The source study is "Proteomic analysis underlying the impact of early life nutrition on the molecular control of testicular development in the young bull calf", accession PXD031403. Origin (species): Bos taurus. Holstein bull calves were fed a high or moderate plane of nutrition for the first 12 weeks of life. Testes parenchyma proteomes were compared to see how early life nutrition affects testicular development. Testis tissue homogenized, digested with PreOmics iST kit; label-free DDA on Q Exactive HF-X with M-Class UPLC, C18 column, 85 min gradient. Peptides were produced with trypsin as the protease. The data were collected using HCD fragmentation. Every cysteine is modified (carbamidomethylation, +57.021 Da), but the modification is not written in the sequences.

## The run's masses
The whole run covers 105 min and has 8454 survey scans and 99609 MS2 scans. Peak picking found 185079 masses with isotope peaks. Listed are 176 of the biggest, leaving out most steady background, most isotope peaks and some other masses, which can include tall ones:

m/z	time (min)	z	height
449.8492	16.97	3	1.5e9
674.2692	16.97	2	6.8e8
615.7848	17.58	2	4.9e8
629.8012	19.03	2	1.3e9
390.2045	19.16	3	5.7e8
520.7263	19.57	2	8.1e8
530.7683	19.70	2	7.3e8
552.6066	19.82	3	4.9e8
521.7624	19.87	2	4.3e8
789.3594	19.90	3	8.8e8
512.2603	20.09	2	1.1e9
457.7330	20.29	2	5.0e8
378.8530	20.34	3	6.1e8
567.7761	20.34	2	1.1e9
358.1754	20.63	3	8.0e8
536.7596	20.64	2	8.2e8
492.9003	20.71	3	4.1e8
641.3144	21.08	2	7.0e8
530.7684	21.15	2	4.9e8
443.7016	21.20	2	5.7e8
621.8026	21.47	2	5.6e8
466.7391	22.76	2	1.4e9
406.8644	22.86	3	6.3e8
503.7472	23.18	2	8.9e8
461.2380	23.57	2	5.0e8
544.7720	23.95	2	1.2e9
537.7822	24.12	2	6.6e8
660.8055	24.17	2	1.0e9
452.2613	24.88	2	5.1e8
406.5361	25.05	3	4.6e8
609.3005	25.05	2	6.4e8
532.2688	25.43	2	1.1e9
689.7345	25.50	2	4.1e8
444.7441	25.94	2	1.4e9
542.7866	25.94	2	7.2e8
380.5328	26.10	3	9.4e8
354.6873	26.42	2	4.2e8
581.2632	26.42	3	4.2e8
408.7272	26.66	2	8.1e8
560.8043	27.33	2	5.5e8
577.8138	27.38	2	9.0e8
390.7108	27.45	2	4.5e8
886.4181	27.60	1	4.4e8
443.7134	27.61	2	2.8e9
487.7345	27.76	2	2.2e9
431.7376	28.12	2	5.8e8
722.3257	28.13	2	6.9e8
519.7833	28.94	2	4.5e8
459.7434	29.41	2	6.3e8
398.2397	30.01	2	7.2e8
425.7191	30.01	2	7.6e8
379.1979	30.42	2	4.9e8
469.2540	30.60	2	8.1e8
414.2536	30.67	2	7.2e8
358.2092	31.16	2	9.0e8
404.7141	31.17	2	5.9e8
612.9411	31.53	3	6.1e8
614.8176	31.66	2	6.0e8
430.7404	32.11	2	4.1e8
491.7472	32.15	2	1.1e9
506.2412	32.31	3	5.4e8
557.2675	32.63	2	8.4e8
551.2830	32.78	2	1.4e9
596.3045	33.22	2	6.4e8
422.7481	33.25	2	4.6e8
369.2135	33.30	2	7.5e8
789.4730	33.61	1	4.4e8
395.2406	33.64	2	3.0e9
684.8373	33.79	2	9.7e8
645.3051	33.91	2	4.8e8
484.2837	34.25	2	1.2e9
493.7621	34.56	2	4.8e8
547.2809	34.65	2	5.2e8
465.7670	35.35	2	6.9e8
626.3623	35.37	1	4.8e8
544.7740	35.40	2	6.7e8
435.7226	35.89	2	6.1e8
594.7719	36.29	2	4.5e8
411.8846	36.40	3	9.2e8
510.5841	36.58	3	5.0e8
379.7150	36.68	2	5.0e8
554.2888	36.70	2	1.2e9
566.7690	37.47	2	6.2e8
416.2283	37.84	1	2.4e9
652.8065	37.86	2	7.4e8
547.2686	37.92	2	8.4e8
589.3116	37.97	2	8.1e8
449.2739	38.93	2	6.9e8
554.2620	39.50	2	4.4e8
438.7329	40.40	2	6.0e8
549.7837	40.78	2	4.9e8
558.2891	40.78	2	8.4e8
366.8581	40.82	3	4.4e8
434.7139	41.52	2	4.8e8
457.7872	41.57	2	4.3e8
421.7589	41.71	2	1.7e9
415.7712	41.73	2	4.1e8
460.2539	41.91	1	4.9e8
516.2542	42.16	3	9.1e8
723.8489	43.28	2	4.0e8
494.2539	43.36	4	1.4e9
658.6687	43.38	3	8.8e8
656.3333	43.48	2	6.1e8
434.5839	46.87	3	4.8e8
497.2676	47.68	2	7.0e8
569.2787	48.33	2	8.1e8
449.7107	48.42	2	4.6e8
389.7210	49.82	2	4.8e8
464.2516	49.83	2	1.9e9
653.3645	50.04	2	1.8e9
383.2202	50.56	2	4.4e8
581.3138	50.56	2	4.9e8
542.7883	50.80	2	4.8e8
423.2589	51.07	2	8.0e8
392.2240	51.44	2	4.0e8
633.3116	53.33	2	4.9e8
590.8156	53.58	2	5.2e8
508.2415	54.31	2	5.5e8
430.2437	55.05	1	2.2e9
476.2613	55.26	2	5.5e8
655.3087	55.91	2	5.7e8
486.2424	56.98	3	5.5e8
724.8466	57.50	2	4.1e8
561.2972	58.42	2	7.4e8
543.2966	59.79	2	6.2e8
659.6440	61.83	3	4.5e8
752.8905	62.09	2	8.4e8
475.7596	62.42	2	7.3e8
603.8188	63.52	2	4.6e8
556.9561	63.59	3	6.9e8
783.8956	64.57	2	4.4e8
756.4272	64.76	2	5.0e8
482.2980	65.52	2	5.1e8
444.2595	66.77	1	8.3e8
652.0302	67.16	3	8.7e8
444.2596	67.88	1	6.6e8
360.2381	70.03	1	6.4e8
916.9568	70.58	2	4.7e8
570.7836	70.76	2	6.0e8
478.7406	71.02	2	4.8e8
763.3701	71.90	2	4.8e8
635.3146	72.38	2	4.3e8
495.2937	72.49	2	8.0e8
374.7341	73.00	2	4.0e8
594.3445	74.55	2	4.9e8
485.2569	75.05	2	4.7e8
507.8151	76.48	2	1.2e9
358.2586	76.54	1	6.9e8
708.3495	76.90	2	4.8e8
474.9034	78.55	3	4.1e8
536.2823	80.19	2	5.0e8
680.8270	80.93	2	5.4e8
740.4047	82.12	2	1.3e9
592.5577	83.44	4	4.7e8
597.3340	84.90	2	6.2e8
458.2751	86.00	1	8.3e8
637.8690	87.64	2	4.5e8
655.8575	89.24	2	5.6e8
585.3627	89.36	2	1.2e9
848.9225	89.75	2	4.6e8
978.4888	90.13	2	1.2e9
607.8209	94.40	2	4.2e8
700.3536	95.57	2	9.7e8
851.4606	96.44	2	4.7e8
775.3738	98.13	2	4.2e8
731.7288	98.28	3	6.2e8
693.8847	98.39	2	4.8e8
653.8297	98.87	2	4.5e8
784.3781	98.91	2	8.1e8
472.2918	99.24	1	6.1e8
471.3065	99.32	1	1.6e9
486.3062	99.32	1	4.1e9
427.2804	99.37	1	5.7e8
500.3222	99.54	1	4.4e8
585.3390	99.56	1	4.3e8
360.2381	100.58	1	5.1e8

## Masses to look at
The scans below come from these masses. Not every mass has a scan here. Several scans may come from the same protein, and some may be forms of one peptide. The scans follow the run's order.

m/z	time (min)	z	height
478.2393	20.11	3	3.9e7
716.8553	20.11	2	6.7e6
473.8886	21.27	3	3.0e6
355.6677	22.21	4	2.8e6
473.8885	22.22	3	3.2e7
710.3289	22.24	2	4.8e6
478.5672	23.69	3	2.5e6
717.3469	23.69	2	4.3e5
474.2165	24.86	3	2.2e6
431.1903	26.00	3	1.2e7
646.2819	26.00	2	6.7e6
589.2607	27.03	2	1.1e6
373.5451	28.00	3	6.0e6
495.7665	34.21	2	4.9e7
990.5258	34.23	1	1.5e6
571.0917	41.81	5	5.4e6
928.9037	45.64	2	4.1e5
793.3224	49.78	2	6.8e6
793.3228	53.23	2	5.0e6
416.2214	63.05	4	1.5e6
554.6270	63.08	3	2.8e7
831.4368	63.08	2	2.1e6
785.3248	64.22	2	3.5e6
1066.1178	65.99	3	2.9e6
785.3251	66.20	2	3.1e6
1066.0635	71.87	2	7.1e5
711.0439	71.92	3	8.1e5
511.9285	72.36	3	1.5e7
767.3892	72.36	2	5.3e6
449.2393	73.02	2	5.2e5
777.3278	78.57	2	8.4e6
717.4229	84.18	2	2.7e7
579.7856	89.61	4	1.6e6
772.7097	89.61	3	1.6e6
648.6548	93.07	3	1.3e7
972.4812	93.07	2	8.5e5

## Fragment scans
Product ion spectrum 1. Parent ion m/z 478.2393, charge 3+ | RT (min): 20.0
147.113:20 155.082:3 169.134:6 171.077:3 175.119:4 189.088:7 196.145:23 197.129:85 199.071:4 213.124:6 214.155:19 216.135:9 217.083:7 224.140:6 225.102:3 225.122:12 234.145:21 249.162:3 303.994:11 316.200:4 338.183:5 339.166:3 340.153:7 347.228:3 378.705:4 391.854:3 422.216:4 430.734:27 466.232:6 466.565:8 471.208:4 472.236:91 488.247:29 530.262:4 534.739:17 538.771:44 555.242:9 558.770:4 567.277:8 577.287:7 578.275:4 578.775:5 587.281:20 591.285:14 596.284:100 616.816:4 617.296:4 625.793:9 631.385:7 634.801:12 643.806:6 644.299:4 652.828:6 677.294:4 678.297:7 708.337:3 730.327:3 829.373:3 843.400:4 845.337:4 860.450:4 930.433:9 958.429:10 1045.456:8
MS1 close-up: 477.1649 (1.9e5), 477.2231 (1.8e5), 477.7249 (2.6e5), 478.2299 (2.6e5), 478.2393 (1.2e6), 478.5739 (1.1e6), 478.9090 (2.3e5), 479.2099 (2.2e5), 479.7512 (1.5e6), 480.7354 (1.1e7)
Explained peaks: y1 = 147.113 | int(DT-28) = 189.088 | int(DT-18) = 199.071 | a2 = 214.155 | y2-18 = 216.135 | int(DT) = 217.083 | b2-18 = 224.140 | b2-17 = 225.122 | y2 = 234.145 | y5^2 = 316.200 | b3-18 = 339.166 | b3-17 = 340.153 | y3 = 347.228 | y7-17^2 = 422.216 | y7^2 = 430.734 | b8-17^2 = 471.208 | p-18^3 = 472.236 | y8^2 = 488.247 | y9-17^2 = 530.262 | b9-18^2 = 534.739 | y9^2 = 538.771 | b5-18 = 555.242 | y10-18^2 = 587.281 | b10-18^2 = 591.285 | y10^2 = 596.284 | y5 = 631.385 | b11-18^2 = 634.801 | b11^2 = 643.806 | y11^2 = 652.828 | y7 = 860.450 | a8 = 930.433 | b8 = 958.429
Match: QIDTDNDRQLSK [very strong, 99%]
Protein: peptidylprolyl isomerase (FKBP7, F6RD06)

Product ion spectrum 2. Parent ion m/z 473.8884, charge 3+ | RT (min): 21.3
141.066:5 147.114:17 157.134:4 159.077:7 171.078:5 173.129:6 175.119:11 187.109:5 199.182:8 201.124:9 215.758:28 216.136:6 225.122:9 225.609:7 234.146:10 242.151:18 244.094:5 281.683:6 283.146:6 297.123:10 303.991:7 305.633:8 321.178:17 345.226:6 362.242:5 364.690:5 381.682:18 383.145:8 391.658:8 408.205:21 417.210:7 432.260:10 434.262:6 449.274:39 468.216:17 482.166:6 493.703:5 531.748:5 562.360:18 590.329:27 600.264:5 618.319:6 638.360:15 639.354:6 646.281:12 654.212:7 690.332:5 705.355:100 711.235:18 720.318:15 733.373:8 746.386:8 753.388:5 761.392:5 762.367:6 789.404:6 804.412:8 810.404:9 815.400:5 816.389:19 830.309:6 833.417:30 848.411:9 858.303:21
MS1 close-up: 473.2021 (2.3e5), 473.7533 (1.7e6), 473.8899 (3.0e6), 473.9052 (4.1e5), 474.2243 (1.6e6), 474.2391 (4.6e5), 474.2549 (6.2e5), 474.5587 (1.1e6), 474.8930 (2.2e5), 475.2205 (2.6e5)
Explained peaks: -
Match: unknown

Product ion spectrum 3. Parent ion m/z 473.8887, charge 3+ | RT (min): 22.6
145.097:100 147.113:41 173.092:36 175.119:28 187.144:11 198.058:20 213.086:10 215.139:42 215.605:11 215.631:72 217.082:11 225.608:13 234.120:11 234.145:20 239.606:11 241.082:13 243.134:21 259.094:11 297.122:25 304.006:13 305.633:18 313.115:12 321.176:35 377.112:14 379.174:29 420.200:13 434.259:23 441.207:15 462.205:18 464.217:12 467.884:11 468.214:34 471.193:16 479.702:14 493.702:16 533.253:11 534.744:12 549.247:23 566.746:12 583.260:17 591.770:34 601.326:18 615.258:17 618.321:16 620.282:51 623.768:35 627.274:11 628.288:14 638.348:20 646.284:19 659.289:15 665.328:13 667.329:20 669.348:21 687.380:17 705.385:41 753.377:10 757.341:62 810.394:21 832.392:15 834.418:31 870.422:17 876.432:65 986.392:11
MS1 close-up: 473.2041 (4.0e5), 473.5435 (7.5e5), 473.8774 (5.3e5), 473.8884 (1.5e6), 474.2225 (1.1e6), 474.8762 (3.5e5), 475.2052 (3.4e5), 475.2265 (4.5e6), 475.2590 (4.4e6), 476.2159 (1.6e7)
Explained peaks: y1 = 147.113 | y2 = 234.145 | b4-17^2 = 239.606 | b5-17^2 = 297.122 | b5^2 = 305.633 | y3 = 321.176 | y4 = 434.259 | p-18^3 = 467.884 | p-17^3 = 468.214 | b9^2 = 493.702 | y6 = 638.348 | y12^2 = 646.284 | y7 = 753.377 | y8 = 810.394 | b9 = 986.392
Match: KNDHDGDGFISSK [very strong, 99%]
Protein: peptidylprolyl isomerase (FKBP7, F6RD06)
Another precursor seems to contribute: TANDM(ox)IHAENMR, charge 3, m/z 473.54; its peaks: b2 = 173.092 | y1 = 175.119 | y3 = 420.200 | y4 = 549.247 | y5 = 620.282 | y6 = 757.341 | y7 = 870.422

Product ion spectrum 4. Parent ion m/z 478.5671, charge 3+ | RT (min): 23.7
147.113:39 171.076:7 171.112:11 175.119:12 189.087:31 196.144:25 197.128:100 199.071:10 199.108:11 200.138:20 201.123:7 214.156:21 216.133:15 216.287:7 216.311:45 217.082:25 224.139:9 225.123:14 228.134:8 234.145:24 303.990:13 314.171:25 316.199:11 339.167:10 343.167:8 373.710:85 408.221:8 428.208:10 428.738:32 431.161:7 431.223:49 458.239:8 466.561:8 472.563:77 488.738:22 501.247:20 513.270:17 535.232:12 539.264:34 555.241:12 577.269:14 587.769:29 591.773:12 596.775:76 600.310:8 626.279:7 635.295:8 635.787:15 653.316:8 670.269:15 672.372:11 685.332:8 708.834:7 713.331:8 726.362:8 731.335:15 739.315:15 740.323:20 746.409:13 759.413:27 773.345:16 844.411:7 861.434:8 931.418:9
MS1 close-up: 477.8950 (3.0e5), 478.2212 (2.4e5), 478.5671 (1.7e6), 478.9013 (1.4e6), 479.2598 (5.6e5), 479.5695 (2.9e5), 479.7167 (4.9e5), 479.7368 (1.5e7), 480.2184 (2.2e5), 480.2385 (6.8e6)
Relative to scan 1, this peptide measures about 0.98 Da heavier. Recurring here: that scan's y1, y2 and y5^2. Moved by the same mass, divided by the ion's charge: scan 1's y7 to 861.434, y7^2 to 431.223, y8^2 to 488.738, y9^2 to 539.264, y10^2 to 596.775.
Explained peaks: y1 = 147.113 | int(DT-28) = 189.087 | int(DT-18) = 199.071 | int(LS) = 201.123 | a2 = 214.156 | y2-18 = 216.133 | int(DT) = 217.082 | b2-18 = 224.139 | b2-17 = 225.123 | y2 = 234.145 | y5^2 = 316.199 | b3-18 = 339.167 | y6^2 = 373.710 | y7^2 = 431.223 | p-18^3 = 472.563 | y8^2 = 488.738 | b9-18^2 = 535.232 | y9^2 = 539.264 | b5-18 = 555.241 | y10-18^2 = 587.769 | b10-18^2 = 591.773 | y10^2 = 596.775 | y11^2 = 653.316 | b6-18 = 670.269 | y6 = 746.409 | y7-17 = 844.411 | y7 = 861.434
Match: QIDTDN(deam)DRQLSK [very strong, 99%]
Protein: peptidylprolyl isomerase (FKBP7, F6RD06)

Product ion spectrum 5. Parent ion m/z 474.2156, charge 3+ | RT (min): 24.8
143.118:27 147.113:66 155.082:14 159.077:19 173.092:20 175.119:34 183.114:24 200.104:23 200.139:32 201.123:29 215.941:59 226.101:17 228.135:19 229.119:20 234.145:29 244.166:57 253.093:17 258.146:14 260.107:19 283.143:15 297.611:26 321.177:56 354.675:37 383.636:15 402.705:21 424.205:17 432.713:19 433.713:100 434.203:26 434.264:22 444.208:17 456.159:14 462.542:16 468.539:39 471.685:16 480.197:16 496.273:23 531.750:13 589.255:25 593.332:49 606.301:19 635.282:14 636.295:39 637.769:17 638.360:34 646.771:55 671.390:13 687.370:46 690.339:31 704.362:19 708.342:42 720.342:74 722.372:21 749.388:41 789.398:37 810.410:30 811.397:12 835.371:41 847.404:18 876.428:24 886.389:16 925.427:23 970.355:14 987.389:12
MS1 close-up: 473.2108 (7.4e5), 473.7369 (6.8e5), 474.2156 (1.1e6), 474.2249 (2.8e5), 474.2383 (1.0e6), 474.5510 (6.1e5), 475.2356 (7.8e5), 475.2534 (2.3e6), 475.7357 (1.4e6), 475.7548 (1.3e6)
Relative to scan 3, this peptide measures about 0.98 Da heavier. Recurring here: that scan's y1, y2, y3, y4, y6 and y8. Shifted by that mass, divided by the ion's charge: that scan's b9 to 987.389, y12^2 to 646.771.
Explained peaks: y1 = 147.113 | y2 = 234.145 | b5-17^2 = 297.611 | y3 = 321.177 | b7-17^2 = 383.636 | y4 = 434.264 | p-17^3 = 468.539 | y10^2 = 531.750 | y11^2 = 589.255 | b12^2 = 637.769 | y6 = 638.360 | y12^2 = 646.771 | y8 = 810.410 | y9 = 925.427 | b9-17 = 970.355 | b9 = 987.389
Match: KN(deam)DHDGDGFISSK [very strong, 98%]
Protein: peptidylprolyl isomerase (FKBP7, F6RD06)

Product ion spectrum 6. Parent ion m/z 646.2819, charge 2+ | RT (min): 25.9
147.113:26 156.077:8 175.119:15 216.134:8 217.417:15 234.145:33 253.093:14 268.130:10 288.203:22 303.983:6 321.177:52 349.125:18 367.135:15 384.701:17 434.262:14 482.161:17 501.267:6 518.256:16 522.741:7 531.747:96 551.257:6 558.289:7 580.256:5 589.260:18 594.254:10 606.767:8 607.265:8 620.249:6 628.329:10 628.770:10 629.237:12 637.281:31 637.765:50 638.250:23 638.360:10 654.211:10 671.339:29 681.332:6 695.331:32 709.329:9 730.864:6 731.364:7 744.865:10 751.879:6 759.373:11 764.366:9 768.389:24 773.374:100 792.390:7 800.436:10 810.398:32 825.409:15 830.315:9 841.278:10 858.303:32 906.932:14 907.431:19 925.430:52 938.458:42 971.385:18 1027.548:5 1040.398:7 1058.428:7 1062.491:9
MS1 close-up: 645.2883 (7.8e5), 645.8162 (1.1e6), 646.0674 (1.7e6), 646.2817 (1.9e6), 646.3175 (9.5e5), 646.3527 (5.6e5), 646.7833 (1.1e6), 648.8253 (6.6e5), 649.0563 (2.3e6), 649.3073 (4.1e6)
Compared with scan 3, the neutral mass is about 128.10 Da lighter. Recurring here: that scan's y1, y2, y3, y4 and y8. Moved by the same mass: that scan's b9 to 858.303 (b8 here).
Explained peaks: y1 = 147.113 | y2-18 = 216.134 | y2 = 234.145 | int(DH) = 253.093 | y3 = 321.177 | b3-18 = 349.125 | b3 = 367.135 | y4 = 434.262 | b4 = 482.161 | y10-18^2 = 522.741 | y10^2 = 531.747 | y11-18^2 = 580.256 | y11^2 = 589.260 | p-18^2 = 637.281 | p-17^2 = 637.765 | b6 = 654.211 | y8-18 = 792.390 | y8 = 810.398 | b8-17 = 841.278 | b8 = 858.303 | y9 = 925.430 | b9 = 971.385 | b10-18 = 1040.398 | b10 = 1058.428 | y10 = 1062.491
Match: NDHDGDGFISSK [very strong, 99%]
Protein: peptidylprolyl isomerase (FKBP7, F6RD06)

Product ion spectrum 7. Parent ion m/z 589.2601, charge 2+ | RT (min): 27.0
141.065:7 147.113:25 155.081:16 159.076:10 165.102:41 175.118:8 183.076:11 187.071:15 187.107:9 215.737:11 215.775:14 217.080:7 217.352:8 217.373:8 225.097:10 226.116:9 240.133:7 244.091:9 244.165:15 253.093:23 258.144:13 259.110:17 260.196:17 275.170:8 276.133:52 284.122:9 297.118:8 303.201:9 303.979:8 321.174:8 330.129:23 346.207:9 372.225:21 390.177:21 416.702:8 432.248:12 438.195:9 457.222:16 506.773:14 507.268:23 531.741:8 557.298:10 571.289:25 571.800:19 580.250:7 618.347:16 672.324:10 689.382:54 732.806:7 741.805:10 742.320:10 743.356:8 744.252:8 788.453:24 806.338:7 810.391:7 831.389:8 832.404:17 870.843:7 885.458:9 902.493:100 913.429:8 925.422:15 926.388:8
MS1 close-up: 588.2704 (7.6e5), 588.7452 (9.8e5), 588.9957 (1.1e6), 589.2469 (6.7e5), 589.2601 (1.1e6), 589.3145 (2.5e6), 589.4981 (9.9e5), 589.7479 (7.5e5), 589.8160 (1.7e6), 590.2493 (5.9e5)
Relative to scan 6, the neutral mass is about 114.04 Da lighter. Shared peaks include that scan's y1, y3, y8, y9 and y10^2. Moved by the same mass: scan 6's b3 to 253.093 (b2 here), b8 to 744.252 (b7 here).
Explained peaks: y1 = 147.113 | a2 = 225.097 | b2 = 253.093 | y3 = 321.174 | y10^2 = 531.741 | p-18^2 = 580.250 | b7 = 744.252 | y8 = 810.391 | y9 = 925.422
Match: DHDGDGFISSK [strong, 85%]; another sequence or form [very weak, 15%]
Protein: peptidylprolyl isomerase (FKBP7, F6RD06)

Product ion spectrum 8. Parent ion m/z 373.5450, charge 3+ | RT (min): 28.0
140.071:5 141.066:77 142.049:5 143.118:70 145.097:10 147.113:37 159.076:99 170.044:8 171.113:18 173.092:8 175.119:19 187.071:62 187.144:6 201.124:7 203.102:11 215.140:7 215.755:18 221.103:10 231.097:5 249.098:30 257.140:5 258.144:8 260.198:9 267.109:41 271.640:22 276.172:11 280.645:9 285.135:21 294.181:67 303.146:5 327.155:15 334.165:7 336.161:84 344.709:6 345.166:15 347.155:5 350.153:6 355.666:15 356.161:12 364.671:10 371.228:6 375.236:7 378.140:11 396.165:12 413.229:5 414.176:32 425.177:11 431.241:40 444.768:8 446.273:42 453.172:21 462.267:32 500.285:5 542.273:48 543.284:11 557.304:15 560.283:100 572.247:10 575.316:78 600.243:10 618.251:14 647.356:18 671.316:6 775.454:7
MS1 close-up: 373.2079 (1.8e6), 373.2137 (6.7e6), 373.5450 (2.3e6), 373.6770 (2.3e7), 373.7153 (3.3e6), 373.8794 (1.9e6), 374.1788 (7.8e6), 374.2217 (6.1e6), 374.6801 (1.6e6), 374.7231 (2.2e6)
Explained peaks: y1 = 147.113 | a2 = 203.102 | b2 = 231.097 | y5^2 = 344.709 | y7^2 = 444.768 | y8-18^2 = 500.285 | y6 = 775.454
Match: TEISHYLKK [strong, 90%]
Protein: peptidylprolyl isomerase (FKBP7, F6RD06)

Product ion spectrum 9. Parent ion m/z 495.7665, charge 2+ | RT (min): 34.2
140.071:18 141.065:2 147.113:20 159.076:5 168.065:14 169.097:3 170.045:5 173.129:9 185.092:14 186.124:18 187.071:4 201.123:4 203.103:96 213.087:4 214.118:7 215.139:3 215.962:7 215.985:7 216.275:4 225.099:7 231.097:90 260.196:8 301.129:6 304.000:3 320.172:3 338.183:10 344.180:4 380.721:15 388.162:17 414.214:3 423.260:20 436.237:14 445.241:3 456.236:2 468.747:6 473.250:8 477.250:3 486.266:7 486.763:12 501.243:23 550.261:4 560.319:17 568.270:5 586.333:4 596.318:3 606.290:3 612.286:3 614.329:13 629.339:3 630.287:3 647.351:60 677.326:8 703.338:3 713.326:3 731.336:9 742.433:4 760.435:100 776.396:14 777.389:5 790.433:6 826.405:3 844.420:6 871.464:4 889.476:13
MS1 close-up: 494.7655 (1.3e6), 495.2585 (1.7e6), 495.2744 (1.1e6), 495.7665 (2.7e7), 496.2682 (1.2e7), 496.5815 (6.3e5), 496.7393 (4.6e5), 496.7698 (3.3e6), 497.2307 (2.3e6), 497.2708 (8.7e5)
Relative to scan 8, this peptide measures about 128.09 Da lighter. Shared peaks include that scan's b2 and y1. Shifted by that mass, divided by the ion's charge: that scan's y6 to 647.351 (y5 here), y7^2 to 380.721 (y6^2 here).
Explained peaks: y1 = 147.113 | int(IS-28) = 173.129 | int(IS) = 201.123 | a2 = 203.103 | b2-18 = 213.087 | int(SH) = 225.099 | b2 = 231.097 | y2 = 260.196 | int(HY) = 301.129 | int(ISH-18) = 320.172 | int(ISH) = 338.183 | b3 = 344.180 | y6^2 = 380.721 | int(SHY) = 388.162 | int(HYL) = 414.214 | y3 = 423.260 | y7-18^2 = 436.237 | y7^2 = 445.241 | p-18^2 = 486.763 | int(ISHY) = 501.243 | b5-18 = 550.261 | y4 = 560.319 | b5 = 568.270 | y5-18 = 629.339 | y5 = 647.351 | a6 = 703.338 | b6-18 = 713.326 | b6 = 731.336 | y6 = 760.435 | b7-18 = 826.405 | b7 = 844.420 | y7-18 = 871.464 | y7 = 889.476
Match: TEISHYLK [very strong, 99%]
Protein: peptidylprolyl isomerase (FKBP7, F6RD06)

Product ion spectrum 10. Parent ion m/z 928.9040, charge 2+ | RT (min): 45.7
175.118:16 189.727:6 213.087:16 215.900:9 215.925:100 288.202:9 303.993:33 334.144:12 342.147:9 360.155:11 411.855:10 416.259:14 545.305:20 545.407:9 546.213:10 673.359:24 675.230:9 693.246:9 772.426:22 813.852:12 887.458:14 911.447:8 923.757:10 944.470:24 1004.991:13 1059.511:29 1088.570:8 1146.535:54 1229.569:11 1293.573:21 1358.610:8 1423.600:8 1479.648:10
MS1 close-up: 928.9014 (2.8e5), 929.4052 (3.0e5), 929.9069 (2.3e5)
Explained peaks: y1 = 175.118 | b2-18 = 213.087 | y2 = 288.202 | b3-18 = 360.155 | y3 = 416.259 | y4 = 545.305 | b5-18 = 546.213 | y5 = 673.359 | b6-18 = 693.246 | y6 = 772.426 | y14^2 = 813.852 | y7 = 887.458 | y8 = 944.470 | y9 = 1059.511 | y10 = 1146.535 | y11-64 = 1229.569 | y11 = 1293.573 | y12-64 = 1358.610 | y13 = 1479.648
Match: ETFGEM(ox)SDGDVQEQLR [very strong, 99%]
Protein: Matrix-remodeling-associated protein 7 helical domain-containing protein (MXRA7, A0A3Q1MG99)

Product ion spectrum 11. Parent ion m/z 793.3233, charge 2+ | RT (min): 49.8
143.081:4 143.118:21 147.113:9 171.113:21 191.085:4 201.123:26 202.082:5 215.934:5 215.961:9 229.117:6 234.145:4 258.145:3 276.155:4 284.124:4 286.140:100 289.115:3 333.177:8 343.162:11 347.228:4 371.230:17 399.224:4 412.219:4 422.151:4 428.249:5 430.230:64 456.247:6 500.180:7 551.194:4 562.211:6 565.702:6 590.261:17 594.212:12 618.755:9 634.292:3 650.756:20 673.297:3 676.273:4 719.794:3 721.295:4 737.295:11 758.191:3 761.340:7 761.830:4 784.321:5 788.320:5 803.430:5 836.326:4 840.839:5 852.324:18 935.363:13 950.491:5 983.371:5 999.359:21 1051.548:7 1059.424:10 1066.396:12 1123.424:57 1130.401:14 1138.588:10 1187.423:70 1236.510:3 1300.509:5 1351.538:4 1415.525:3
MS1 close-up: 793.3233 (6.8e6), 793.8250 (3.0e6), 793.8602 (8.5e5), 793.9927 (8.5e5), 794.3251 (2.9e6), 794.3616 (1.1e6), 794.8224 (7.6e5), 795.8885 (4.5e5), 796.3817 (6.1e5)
Explained peaks: a2 = 143.118 | y1 = 147.113 | b2 = 171.113 | int(LD-28) = 201.123 | int(LD) = 229.117 | a3 = 258.145 | y2 = 276.155 | int(PGE) = 284.124 | b3 = 286.140 | y3 = 333.177 | a4 = 371.230 | b4 = 399.224 | y4-18 = 412.219 | a5 = 428.249 | y4 = 430.230 | b5 = 456.247 | y8^2 = 500.180 | y10-64^2 = 562.211 | y9^2 = 565.702 | y5 = 590.261 | y10^2 = 594.212 | y11-64^2 = 618.755 | y11^2 = 650.756 | y6-64 = 673.297 | y6 = 737.295 | p-18^2 = 784.321 | y7-64 = 788.320 | y7 = 852.324 | y8-64 = 935.363 | y8 = 999.359 | y9-64 = 1066.396 | y10-64 = 1123.424 | y9 = 1130.401 | y10 = 1187.423 | y11-64 = 1236.510 | y11 = 1300.509 | y12-64 = 1351.538 | y12 = 1415.525
Match: GLDIGMM(ox)DM(ox)CPGEK [strong, 85%]; GLDIGM(ox)MDM(ox)CPGEK [very weak, 10%]
Localization is not certain.
Protein: peptidylprolyl isomerase (FKBP7, F6RD06)

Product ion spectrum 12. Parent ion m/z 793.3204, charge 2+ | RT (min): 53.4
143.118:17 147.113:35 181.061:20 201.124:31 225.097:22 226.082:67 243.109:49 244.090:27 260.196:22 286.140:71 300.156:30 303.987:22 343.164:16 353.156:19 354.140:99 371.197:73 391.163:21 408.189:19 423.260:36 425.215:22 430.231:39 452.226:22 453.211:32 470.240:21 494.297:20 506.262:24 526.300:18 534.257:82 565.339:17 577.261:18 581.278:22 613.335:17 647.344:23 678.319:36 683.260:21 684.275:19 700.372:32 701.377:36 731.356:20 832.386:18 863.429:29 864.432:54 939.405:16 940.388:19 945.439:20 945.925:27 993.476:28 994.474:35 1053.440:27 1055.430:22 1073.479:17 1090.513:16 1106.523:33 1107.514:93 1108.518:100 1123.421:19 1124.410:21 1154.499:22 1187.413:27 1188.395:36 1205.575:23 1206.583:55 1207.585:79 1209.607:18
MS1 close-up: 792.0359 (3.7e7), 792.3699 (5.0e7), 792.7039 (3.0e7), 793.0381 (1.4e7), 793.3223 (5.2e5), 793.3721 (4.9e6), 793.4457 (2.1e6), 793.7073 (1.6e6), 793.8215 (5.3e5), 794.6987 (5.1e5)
Explained peaks: a2 = 143.118 | y1 = 147.113 | b3 = 286.140 | y4 = 430.231 | y10-64 = 1123.421 | y10 = 1187.413
Match: GLDIGM(ox)M(ox)DMCPGEK [very weak, 30%]; GLDIGM(ox)MDM(ox)CPGEK [very weak, 30%]; GLDIGMM(ox)DM(ox)CPGEK [very weak, 30%]
Localization is not certain.
Protein: peptidylprolyl isomerase (FKBP7, F6RD06)

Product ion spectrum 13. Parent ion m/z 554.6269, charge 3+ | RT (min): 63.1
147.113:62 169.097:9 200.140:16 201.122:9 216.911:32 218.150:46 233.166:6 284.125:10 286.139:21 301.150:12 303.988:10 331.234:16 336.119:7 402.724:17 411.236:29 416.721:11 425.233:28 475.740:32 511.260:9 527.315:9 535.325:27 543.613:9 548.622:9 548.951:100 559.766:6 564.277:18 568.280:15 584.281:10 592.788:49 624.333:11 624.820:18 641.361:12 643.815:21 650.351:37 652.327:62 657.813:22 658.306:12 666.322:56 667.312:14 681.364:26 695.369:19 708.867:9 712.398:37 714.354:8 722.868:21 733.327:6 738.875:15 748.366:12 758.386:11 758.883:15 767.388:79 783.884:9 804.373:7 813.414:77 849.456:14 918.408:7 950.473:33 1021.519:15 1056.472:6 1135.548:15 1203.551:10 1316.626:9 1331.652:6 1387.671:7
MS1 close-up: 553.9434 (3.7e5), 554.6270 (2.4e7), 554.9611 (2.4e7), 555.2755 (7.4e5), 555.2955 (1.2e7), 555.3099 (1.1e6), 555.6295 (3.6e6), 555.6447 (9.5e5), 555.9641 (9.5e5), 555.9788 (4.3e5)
Explained peaks: y1 = 147.113 | b2-17 = 169.097 | y2-18 = 200.140 | y2-17 = 201.122 | y2 = 218.150 | b3-17 = 284.125 | int(GDL) = 286.139 | b3 = 301.150 | y3 = 331.234 | int(YDG) = 336.119 | b8-17^2 = 416.721 | b8^2 = 425.233 | y8^2 = 475.740 | y9^2 = 511.260 | b5 = 527.315 | y5 = 535.325 | p-18^3 = 548.622 | p-17^3 = 548.951 | y10-17^2 = 559.766 | b10^2 = 564.277 | y10^2 = 568.280 | b11-17^2 = 584.281 | b11^2 = 592.788 | b6-17 = 624.333 | y11^2 = 624.820 | b6 = 641.361 | y6 = 650.351 | b12-17^2 = 657.813 | b12^2 = 666.322 | y12^2 = 681.364 | b7-17 = 695.369 | b7 = 712.398 | b13-17^2 = 714.354 | b13^2 = 722.868 | y13^2 = 738.875 | b14^2 = 758.386 | b14^2 13C = 758.883 | y14^2 = 767.388 | y7 = 813.414 | b8 = 849.456 | y8 = 950.473 | y9 = 1021.519 | y10 = 1135.548
Match: KGDLLNAHYDGFLAK [very strong, 99%]
Protein: peptidylprolyl isomerase (FKBP7, F6RD06)

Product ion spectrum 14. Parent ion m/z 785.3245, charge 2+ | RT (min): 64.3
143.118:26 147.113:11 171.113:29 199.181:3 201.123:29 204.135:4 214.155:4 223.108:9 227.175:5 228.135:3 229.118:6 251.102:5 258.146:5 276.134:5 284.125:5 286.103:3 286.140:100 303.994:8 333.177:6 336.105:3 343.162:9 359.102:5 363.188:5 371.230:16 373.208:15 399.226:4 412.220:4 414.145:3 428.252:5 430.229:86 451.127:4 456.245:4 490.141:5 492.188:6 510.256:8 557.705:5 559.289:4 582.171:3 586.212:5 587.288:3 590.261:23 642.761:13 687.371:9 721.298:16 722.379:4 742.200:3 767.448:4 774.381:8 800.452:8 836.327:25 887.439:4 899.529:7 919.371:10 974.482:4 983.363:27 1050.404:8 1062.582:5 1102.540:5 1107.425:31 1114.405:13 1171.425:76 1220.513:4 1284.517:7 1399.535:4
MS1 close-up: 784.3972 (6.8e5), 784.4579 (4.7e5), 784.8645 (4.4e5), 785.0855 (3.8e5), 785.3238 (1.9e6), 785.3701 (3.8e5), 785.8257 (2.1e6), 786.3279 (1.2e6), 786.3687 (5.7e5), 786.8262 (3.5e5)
Against scan 11, this peptide measures about 16.00 Da lighter. Recurring here: scan 11's b2, b3, b4, b5, y1, y3, y4 and y5. Shifted by that mass, divided by the ion's charge: that scan's y6 to 721.298, y7 to 836.327, y8 to 983.363, y8^2 to 492.188, y9 to 1114.405.
Explained peaks: a2 = 143.118 | y1 = 147.113 | b2 = 171.113 | int(LD-28) = 201.123 | int(LD) = 229.118 | a3 = 258.146 | int(PGE) = 284.125 | b3 = 286.140 | y3 = 333.177 | int(GMM(ox)) = 336.105 | a4 = 371.230 | b4 = 399.226 | y4-18 = 412.220 | a5 = 428.252 | y4 = 430.229 | b5 = 456.245 | y8^2 = 492.188 | y9^2 = 557.705 | a6 = 559.289 | y10^2 = 586.212 | b6 = 587.288 | y5 = 590.261 | y11^2 = 642.761 | y6 = 721.298 | y7 = 836.327 | y8-64 = 919.371 | y8 = 983.363 | y9-64 = 1050.404 | y10-64 = 1107.425 | y9 = 1114.405 | y10 = 1171.425 | y11-64 = 1220.513 | y11 = 1284.517 | y12 = 1399.535
Match: GLDIGMM(ox)DMCPGEK [very strong, 99%]
Protein: peptidylprolyl isomerase (FKBP7, F6RD06)

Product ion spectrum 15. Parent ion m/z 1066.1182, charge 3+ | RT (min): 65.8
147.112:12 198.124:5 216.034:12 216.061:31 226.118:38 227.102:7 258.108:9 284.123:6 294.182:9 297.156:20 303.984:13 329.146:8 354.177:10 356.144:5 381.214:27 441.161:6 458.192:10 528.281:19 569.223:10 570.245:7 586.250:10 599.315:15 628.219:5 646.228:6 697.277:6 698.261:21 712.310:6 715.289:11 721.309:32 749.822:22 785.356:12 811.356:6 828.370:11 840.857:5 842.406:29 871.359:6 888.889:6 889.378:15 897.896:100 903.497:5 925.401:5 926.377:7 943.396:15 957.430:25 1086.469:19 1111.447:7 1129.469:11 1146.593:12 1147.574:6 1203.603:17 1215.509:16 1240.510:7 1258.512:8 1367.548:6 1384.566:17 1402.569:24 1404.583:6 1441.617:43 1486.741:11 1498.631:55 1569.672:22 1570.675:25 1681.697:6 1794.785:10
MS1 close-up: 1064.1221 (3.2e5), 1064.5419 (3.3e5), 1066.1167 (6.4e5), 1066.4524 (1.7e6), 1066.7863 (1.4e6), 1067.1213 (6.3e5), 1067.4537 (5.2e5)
Explained peaks: y1 = 147.112 | int(PQ-28) = 198.124 | int(PQ) = 226.118 | int(PE) = 227.102 | b2 = 258.108 | int(GPE) = 284.123 | y2 = 294.182 | int(PQA) = 297.156 | b3 = 329.146 | int(PQAG) = 354.177 | int(PEE) = 356.144 | y3 = 381.214 | b4-17 = 441.161 | b4 = 458.192 | y4 = 528.281 | b5-17 = 569.223 | b5 = 586.250 | y5 = 599.315 | b6-18 = 697.277 | b6-17 = 698.261 | y13-18^2 = 712.310 | b6 = 715.289 | y13^2 = 721.309 | y14^2 = 749.822 | b7-17 = 811.356 | b7 = 828.370 | y16-17^2 = 840.857 | y8 = 842.406 | y17-18^2 = 888.889 | y17-17^2 = 889.378 | y17^2 = 897.896 | b8-18 = 925.401 | b8-17 = 926.377 | b8 = 943.396 | y9 = 957.430 | y10 = 1086.469 | b10-18 = 1111.447 | b10 = 1129.469 | y11 = 1215.509 | b11-18 = 1240.510 | b11 = 1258.512 | b13-18 = 1384.566 | b13 = 1402.569 | y13 = 1441.617 | y14 = 1498.631 | y15 = 1569.672 | y15 13C = 1570.675 | b16-17 = 1681.697 | y17 = 1794.785
Match: QEAEQELDGEEGSPQAGPEEEDGGEAFSFK [very strong, 99%]
Protein: Matrix-remodeling-associated protein 7 helical domain-containing protein (MXRA7, A0A3Q1MG99)

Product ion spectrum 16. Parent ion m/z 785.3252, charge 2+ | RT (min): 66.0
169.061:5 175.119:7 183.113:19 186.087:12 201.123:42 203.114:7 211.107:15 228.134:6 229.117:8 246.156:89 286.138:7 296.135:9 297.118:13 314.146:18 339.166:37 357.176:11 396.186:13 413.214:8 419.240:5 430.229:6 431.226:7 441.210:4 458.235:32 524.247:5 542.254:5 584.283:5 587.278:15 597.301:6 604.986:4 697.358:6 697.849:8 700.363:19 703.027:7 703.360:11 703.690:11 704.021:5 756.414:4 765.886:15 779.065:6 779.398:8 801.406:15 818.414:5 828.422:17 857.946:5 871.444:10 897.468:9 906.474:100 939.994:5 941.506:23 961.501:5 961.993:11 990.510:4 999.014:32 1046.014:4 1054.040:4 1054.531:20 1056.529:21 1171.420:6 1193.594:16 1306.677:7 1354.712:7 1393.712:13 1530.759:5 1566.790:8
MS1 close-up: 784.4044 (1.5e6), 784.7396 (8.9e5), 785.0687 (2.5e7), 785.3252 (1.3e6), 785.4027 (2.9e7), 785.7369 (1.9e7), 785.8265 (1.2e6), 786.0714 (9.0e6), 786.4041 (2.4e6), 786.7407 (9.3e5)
Explained peaks: b3 = 286.138 | y4 = 430.229 | b6 = 587.278 | y10 = 1171.420
Match: GLDIGMM(ox)DMCPGEK [very weak, 35%]; GLDIGMMDM(ox)CPGEK [very weak, 30%]; GLDIGM(ox)MDMCPGEK [very weak, 20%]
Localization is not certain.
Protein: peptidylprolyl isomerase (FKBP7, F6RD06)
Another precursor seems to contribute: EVQGQPLAHSLHDLQLEPDAR, charge 3, m/z 785.07; its peaks: y1 = 175.119 | b2 = 229.117 | y2 = 246.156 | b3 = 357.176 | y4 = 458.235 | b5 = 542.254 | y6 = 700.363 | y7 = 828.422 | y8 = 941.506 | y9 = 1056.529 | y10 = 1193.594 | y11 = 1306.677 | y12 = 1393.712 | y13 = 1530.759

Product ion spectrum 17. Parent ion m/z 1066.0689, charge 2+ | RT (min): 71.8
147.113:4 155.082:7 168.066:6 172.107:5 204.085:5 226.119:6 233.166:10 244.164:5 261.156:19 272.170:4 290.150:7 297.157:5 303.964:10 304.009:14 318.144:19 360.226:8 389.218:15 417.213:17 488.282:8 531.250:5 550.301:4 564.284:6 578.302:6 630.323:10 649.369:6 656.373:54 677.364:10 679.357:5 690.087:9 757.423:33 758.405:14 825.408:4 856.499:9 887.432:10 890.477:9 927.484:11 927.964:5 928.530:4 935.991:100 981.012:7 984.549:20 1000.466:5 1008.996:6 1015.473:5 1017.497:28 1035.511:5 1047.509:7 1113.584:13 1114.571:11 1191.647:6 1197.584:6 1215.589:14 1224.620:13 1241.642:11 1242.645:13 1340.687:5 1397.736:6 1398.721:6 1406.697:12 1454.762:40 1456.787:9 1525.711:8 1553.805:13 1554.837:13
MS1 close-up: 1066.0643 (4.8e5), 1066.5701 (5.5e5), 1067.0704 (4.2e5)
Explained peaks: y1 = 147.113 | int(PG) = 155.082 | int(PAG) = 226.119 | a2 = 233.166 | b2 = 261.156 | int(PAGA) = 297.157 | int(PGY) = 318.144 | y3 = 360.226 | int(PGYV) = 417.213 | y5 = 488.282 | a5 = 550.301 | b5 = 578.302 | a6 = 649.369 | y7 = 656.373 | b6 = 677.364 | y8 = 757.423 | y9 = 856.499 | b9 = 890.477 | y20-17^2 = 927.484 | y20^2 = 935.991 | y11 = 984.549 | y12 = 1113.584 | y13-17 = 1224.620 | y13 = 1241.642 | y13 13C = 1242.645 | y15 = 1397.736 | y16 = 1454.762 | y17 = 1553.805
Match: FLPGYVGGVQEGAVTPAGAVNK [strong, 90%]
Protein: 7-dehydrocholesterol reductase (DHCR7, Q5E9J5)

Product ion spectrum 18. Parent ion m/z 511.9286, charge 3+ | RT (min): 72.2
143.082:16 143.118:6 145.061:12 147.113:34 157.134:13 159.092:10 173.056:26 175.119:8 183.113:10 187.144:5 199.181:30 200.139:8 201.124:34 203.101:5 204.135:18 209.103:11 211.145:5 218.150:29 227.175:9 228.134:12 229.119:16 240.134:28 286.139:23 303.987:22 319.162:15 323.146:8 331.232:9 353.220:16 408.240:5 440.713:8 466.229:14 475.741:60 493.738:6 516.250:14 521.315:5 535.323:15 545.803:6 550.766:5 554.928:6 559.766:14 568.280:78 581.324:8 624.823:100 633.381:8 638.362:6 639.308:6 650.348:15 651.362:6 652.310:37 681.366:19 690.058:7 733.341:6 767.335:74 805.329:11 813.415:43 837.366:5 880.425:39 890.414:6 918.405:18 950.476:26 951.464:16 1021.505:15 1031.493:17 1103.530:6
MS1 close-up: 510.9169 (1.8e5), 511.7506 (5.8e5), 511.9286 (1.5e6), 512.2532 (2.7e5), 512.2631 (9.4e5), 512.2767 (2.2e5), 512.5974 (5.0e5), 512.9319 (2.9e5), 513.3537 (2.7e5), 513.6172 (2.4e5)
Compared with scan 13, the neutral mass is about 128.09 Da lighter. The peaks in common include that scan's y6, y7, y8, y8^2, y9, y10^2, y11^2 and y12^2. Shifted by that mass: scan 13's b3 to 173.056 (b2 here).
Explained peaks: a2 = 145.061 | y1 = 147.113 | b2 = 173.056 | int(LL-28) = 199.181 | y2-18 = 200.139 | y2-17 = 201.124 | int(AH) = 209.103 | y2 = 218.150 | int(LL) = 227.175 | int(LN) = 228.134 | int(DL) = 229.119 | b3 = 286.139 | int(NAH) = 323.146 | y3 = 331.232 | y8^2 = 475.741 | y5 = 535.323 | y10-17^2 = 559.766 | y10^2 = 568.280 | y11^2 = 624.823 | y6 = 650.348 | y12^2 = 681.366 | y7 = 813.415 | y8 = 950.476 | y9 = 1021.505
Match: GDLLNAHYDGFLAK [very strong, 99%]
Protein: peptidylprolyl isomerase (FKBP7, F6RD06)
Another precursor seems to contribute: AAIDWFDGK, charge 2, m/z 511.75; its peaks: b2 = 143.082 | y2 = 204.135 | y3 = 319.162 | y4 = 466.229 | y5 = 652.310 | y6 = 767.335 | y7 = 880.425

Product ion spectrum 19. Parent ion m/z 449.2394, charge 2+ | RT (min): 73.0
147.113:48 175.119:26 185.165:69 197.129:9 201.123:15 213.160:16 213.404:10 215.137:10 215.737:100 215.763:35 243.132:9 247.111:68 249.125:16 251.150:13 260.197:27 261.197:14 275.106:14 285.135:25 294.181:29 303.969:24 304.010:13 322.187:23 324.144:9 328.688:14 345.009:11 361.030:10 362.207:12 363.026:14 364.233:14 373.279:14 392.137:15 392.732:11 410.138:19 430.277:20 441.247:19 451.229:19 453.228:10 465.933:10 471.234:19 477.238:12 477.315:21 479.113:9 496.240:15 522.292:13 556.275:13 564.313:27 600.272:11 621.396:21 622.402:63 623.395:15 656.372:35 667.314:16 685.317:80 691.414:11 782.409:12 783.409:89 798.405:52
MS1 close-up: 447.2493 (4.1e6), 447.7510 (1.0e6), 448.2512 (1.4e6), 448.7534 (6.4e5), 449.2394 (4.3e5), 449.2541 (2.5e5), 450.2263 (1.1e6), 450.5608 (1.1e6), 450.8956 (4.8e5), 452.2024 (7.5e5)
Explained peaks: y1 = 147.113 | a2 = 185.165 | b2 = 213.160 | y2 = 294.181 | y3 = 441.247 | y4 = 556.275 | y5-18 = 667.314 | y5 = 685.317 | y6 = 798.405
Match: VLEDFFK [very strong, 99%]
Protein: peptidylprolyl isomerase (FKBP7, F6RD06)

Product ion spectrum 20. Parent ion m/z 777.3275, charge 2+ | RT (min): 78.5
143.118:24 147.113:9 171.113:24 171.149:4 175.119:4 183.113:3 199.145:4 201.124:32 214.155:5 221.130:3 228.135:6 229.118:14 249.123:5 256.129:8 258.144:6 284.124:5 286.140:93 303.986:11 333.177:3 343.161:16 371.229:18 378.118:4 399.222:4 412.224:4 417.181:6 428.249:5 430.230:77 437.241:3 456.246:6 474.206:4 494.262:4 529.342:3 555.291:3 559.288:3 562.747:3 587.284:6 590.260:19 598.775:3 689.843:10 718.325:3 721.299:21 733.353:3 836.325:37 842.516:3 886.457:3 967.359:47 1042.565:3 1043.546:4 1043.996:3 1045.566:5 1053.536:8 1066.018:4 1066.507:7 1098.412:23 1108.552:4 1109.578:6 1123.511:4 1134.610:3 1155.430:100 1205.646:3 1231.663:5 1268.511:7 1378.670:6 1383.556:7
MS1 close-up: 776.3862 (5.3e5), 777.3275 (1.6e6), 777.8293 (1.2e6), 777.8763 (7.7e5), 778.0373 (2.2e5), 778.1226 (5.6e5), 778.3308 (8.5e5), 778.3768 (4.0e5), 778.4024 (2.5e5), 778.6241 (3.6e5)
Compared with scan 14, this peptide measures about 15.99 Da lighter. Shared peaks include that scan's b5, b6, y1, y3, y4, y5, y6 and y7. Shifted by that mass: that scan's y8 to 967.359, y9 to 1098.412, y10 to 1155.430, y11 to 1268.511, y12 to 1383.556.
Explained peaks: a2 = 143.118 | y1 = 147.113 | b2 = 171.113 | int(LD-28) = 201.124 | int(LD) = 229.118 | a3 = 258.144 | int(PGE) = 284.124 | b3 = 286.140 | y3 = 333.177 | a4 = 371.229 | int(MMD) = 378.118 | b4 = 399.222 | y4-18 = 412.224 | int(DIGM) = 417.181 | a5 = 428.249 | y4 = 430.230 | b5 = 456.246 | a6 = 559.288 | b6 = 587.284 | y5 = 590.260 | b7 = 718.325 | y6 = 721.299 | y7 = 836.325 | y8 = 967.359 | y9 = 1098.412 | y10 = 1155.430 | y11 = 1268.511 | y12 = 1383.556
Match: GLDIGMMDMCPGEK [very strong, 99%]
Protein: peptidylprolyl isomerase (FKBP7, F6RD06)

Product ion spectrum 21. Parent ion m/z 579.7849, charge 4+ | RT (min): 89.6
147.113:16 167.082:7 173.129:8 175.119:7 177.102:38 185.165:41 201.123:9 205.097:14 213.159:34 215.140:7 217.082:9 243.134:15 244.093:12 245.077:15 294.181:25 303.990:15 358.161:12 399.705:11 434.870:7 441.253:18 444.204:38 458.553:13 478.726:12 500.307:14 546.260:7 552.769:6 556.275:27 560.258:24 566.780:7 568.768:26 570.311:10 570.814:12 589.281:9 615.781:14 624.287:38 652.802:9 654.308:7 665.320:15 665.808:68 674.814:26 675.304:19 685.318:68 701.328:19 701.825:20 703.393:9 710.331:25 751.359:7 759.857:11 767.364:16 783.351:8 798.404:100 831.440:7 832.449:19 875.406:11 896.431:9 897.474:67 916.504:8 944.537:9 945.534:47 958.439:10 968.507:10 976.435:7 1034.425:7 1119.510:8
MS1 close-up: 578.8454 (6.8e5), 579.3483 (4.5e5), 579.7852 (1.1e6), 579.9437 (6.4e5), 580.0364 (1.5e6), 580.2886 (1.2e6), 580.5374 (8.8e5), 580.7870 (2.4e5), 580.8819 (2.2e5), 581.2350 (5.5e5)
Compared with scan 19, this peptide measures about 1418.65 Da heavier. Recurring here: scan 19's y1, y2, y3, y4, y5 and y6.
Explained peaks: y1 = 147.113 | int(VL-28) = 185.165 | int(VL) = 213.159 | int(LE-28) = 215.140 | a2 = 217.082 | int(LE) = 243.134 | int(DQ) = 244.093 | b2 = 245.077 | y2 = 294.181 | int(LED) = 358.161 | y6^2 = 399.705 | y3 = 441.253 | b8^2 = 478.726 | y4 = 556.275 | b9^2 = 560.258 | b10-17^2 = 615.781 | b10^2 = 624.287 | b11-18^2 = 665.808 | b11^2 = 674.814 | y5 = 685.318 | b12-18^2 = 701.328 | b12-18^2 13C = 701.825 | b12^2 = 710.331 | b13-17^2 = 751.359 | b13^2 = 759.857 | y6 = 798.404 | y7 = 897.474 | y8 = 968.507 | b9 = 1119.510
Match: DEKPRDQSYQTAVLEDFFK [very strong, 99%]
Protein: peptidylprolyl isomerase (FKBP7, F6RD06)

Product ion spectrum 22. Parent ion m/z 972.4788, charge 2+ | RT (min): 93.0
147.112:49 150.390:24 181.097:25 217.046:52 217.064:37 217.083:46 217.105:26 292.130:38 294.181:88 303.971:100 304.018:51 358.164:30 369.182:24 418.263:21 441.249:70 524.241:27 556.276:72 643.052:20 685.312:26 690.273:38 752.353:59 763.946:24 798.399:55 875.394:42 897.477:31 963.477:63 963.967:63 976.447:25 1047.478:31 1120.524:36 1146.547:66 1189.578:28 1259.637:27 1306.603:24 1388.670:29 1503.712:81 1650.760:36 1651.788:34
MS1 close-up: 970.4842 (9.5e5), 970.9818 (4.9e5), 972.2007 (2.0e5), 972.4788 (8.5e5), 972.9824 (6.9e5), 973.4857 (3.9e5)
Compared with scan 21, the neutral mass is about 372.17 Da lighter. The peaks in common include that scan's y1, y2, y3, y4, y5, y6 and y7. Moved by the same mass, divided by the ion's charge: that scan's b12^2 to 524.241 (b9^2 here).
Explained peaks: y1 = 147.112 | int(YQ) = 292.130 | y2 = 294.181 | b3 = 369.182 | y3 = 441.249 | b9^2 = 524.241 | y4 = 556.276 | y5 = 685.312 | b13^2 = 752.353 | y6 = 798.399 | b7 = 875.394 | y7 = 897.477 | p-18^2 = 963.477 | p-17^2 = 963.967 | b8 = 976.447 | b9 = 1047.478 | b10 = 1146.547 | b11 = 1259.637 | b12 = 1388.670 | b13 = 1503.712 | b14 = 1650.760
Match: PRDQSYQTAVLEDFFK [very strong, 99%]
Protein: peptidylprolyl isomerase (FKBP7, F6RD06)

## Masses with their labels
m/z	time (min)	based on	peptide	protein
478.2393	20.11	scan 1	QIDTDNDRQLSK	FKBP7
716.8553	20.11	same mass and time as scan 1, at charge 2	QIDTDNDRQLSK	FKBP7
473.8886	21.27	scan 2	unassigned	-
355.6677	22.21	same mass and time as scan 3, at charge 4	KNDHDGDGFISSK	FKBP7
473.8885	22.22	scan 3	KNDHDGDGFISSK	FKBP7
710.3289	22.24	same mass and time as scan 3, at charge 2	KNDHDGDGFISSK	FKBP7
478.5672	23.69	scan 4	QIDTDN(deam)DRQLSK	FKBP7
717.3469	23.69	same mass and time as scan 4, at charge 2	QIDTDN(deam)DRQLSK	FKBP7
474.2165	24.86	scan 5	KN(deam)DHDGDGFISSK	FKBP7
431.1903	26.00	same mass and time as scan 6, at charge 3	NDHDGDGFISSK	FKBP7
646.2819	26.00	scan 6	NDHDGDGFISSK	FKBP7
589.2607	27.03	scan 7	DHDGDGFISSK	FKBP7
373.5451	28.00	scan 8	TEISHYLKK	FKBP7
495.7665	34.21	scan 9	TEISHYLK	FKBP7
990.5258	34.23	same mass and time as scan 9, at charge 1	TEISHYLK	FKBP7
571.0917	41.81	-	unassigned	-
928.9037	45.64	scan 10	ETFGEM(ox)SDGDVQEQLR	MXRA7
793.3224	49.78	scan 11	GLDIGMM(ox)DM(ox)CPGEK (site uncertain)	FKBP7
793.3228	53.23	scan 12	GLDIGM(ox)M(ox)DMCPGEK (site uncertain)	FKBP7
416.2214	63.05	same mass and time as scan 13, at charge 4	KGDLLNAHYDGFLAK	FKBP7
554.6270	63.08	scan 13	KGDLLNAHYDGFLAK	FKBP7
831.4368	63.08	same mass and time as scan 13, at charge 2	KGDLLNAHYDGFLAK	FKBP7
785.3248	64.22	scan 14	GLDIGMM(ox)DMCPGEK	FKBP7
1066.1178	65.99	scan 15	QEAEQELDGEEGSPQAGPEEEDGGEAFSFK	MXRA7
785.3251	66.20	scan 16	GLDIGMM(ox)DMCPGEK (site uncertain)	FKBP7
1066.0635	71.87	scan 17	FLPGYVGGVQEGAVTPAGAVNK	DHCR7
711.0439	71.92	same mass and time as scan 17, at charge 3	FLPGYVGGVQEGAVTPAGAVNK	DHCR7
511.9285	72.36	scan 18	GDLLNAHYDGFLAK	FKBP7
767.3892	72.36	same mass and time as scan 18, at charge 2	GDLLNAHYDGFLAK	FKBP7
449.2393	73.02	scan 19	VLEDFFK	FKBP7
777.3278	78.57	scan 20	GLDIGMMDMCPGEK	FKBP7
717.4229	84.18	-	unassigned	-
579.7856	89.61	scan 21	DEKPRDQSYQTAVLEDFFK	FKBP7
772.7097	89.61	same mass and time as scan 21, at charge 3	DEKPRDQSYQTAVLEDFFK	FKBP7
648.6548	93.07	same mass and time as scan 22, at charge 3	PRDQSYQTAVLEDFFK	FKBP7
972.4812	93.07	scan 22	PRDQSYQTAVLEDFFK	FKBP7

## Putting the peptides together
- Scans 1, 3, 4, 5, 6, 7, 8, 9, 11, 12, 13, 14, 16, 18, 19, 20, 21 and 22: 12 peptides of peptidylprolyl isomerase (FKBP7, F6RD06). These scans cover residues 52-66, 95-108, 156-176 and 181-212 of its 222 residues.
- Scans 10 and 15: 2 peptides of Matrix-remodeling-associated protein 7 helical domain-containing protein (MXRA7, A0A3Q1MG99). These scans cover residues 97-126 and 169-184 of its 188 residues.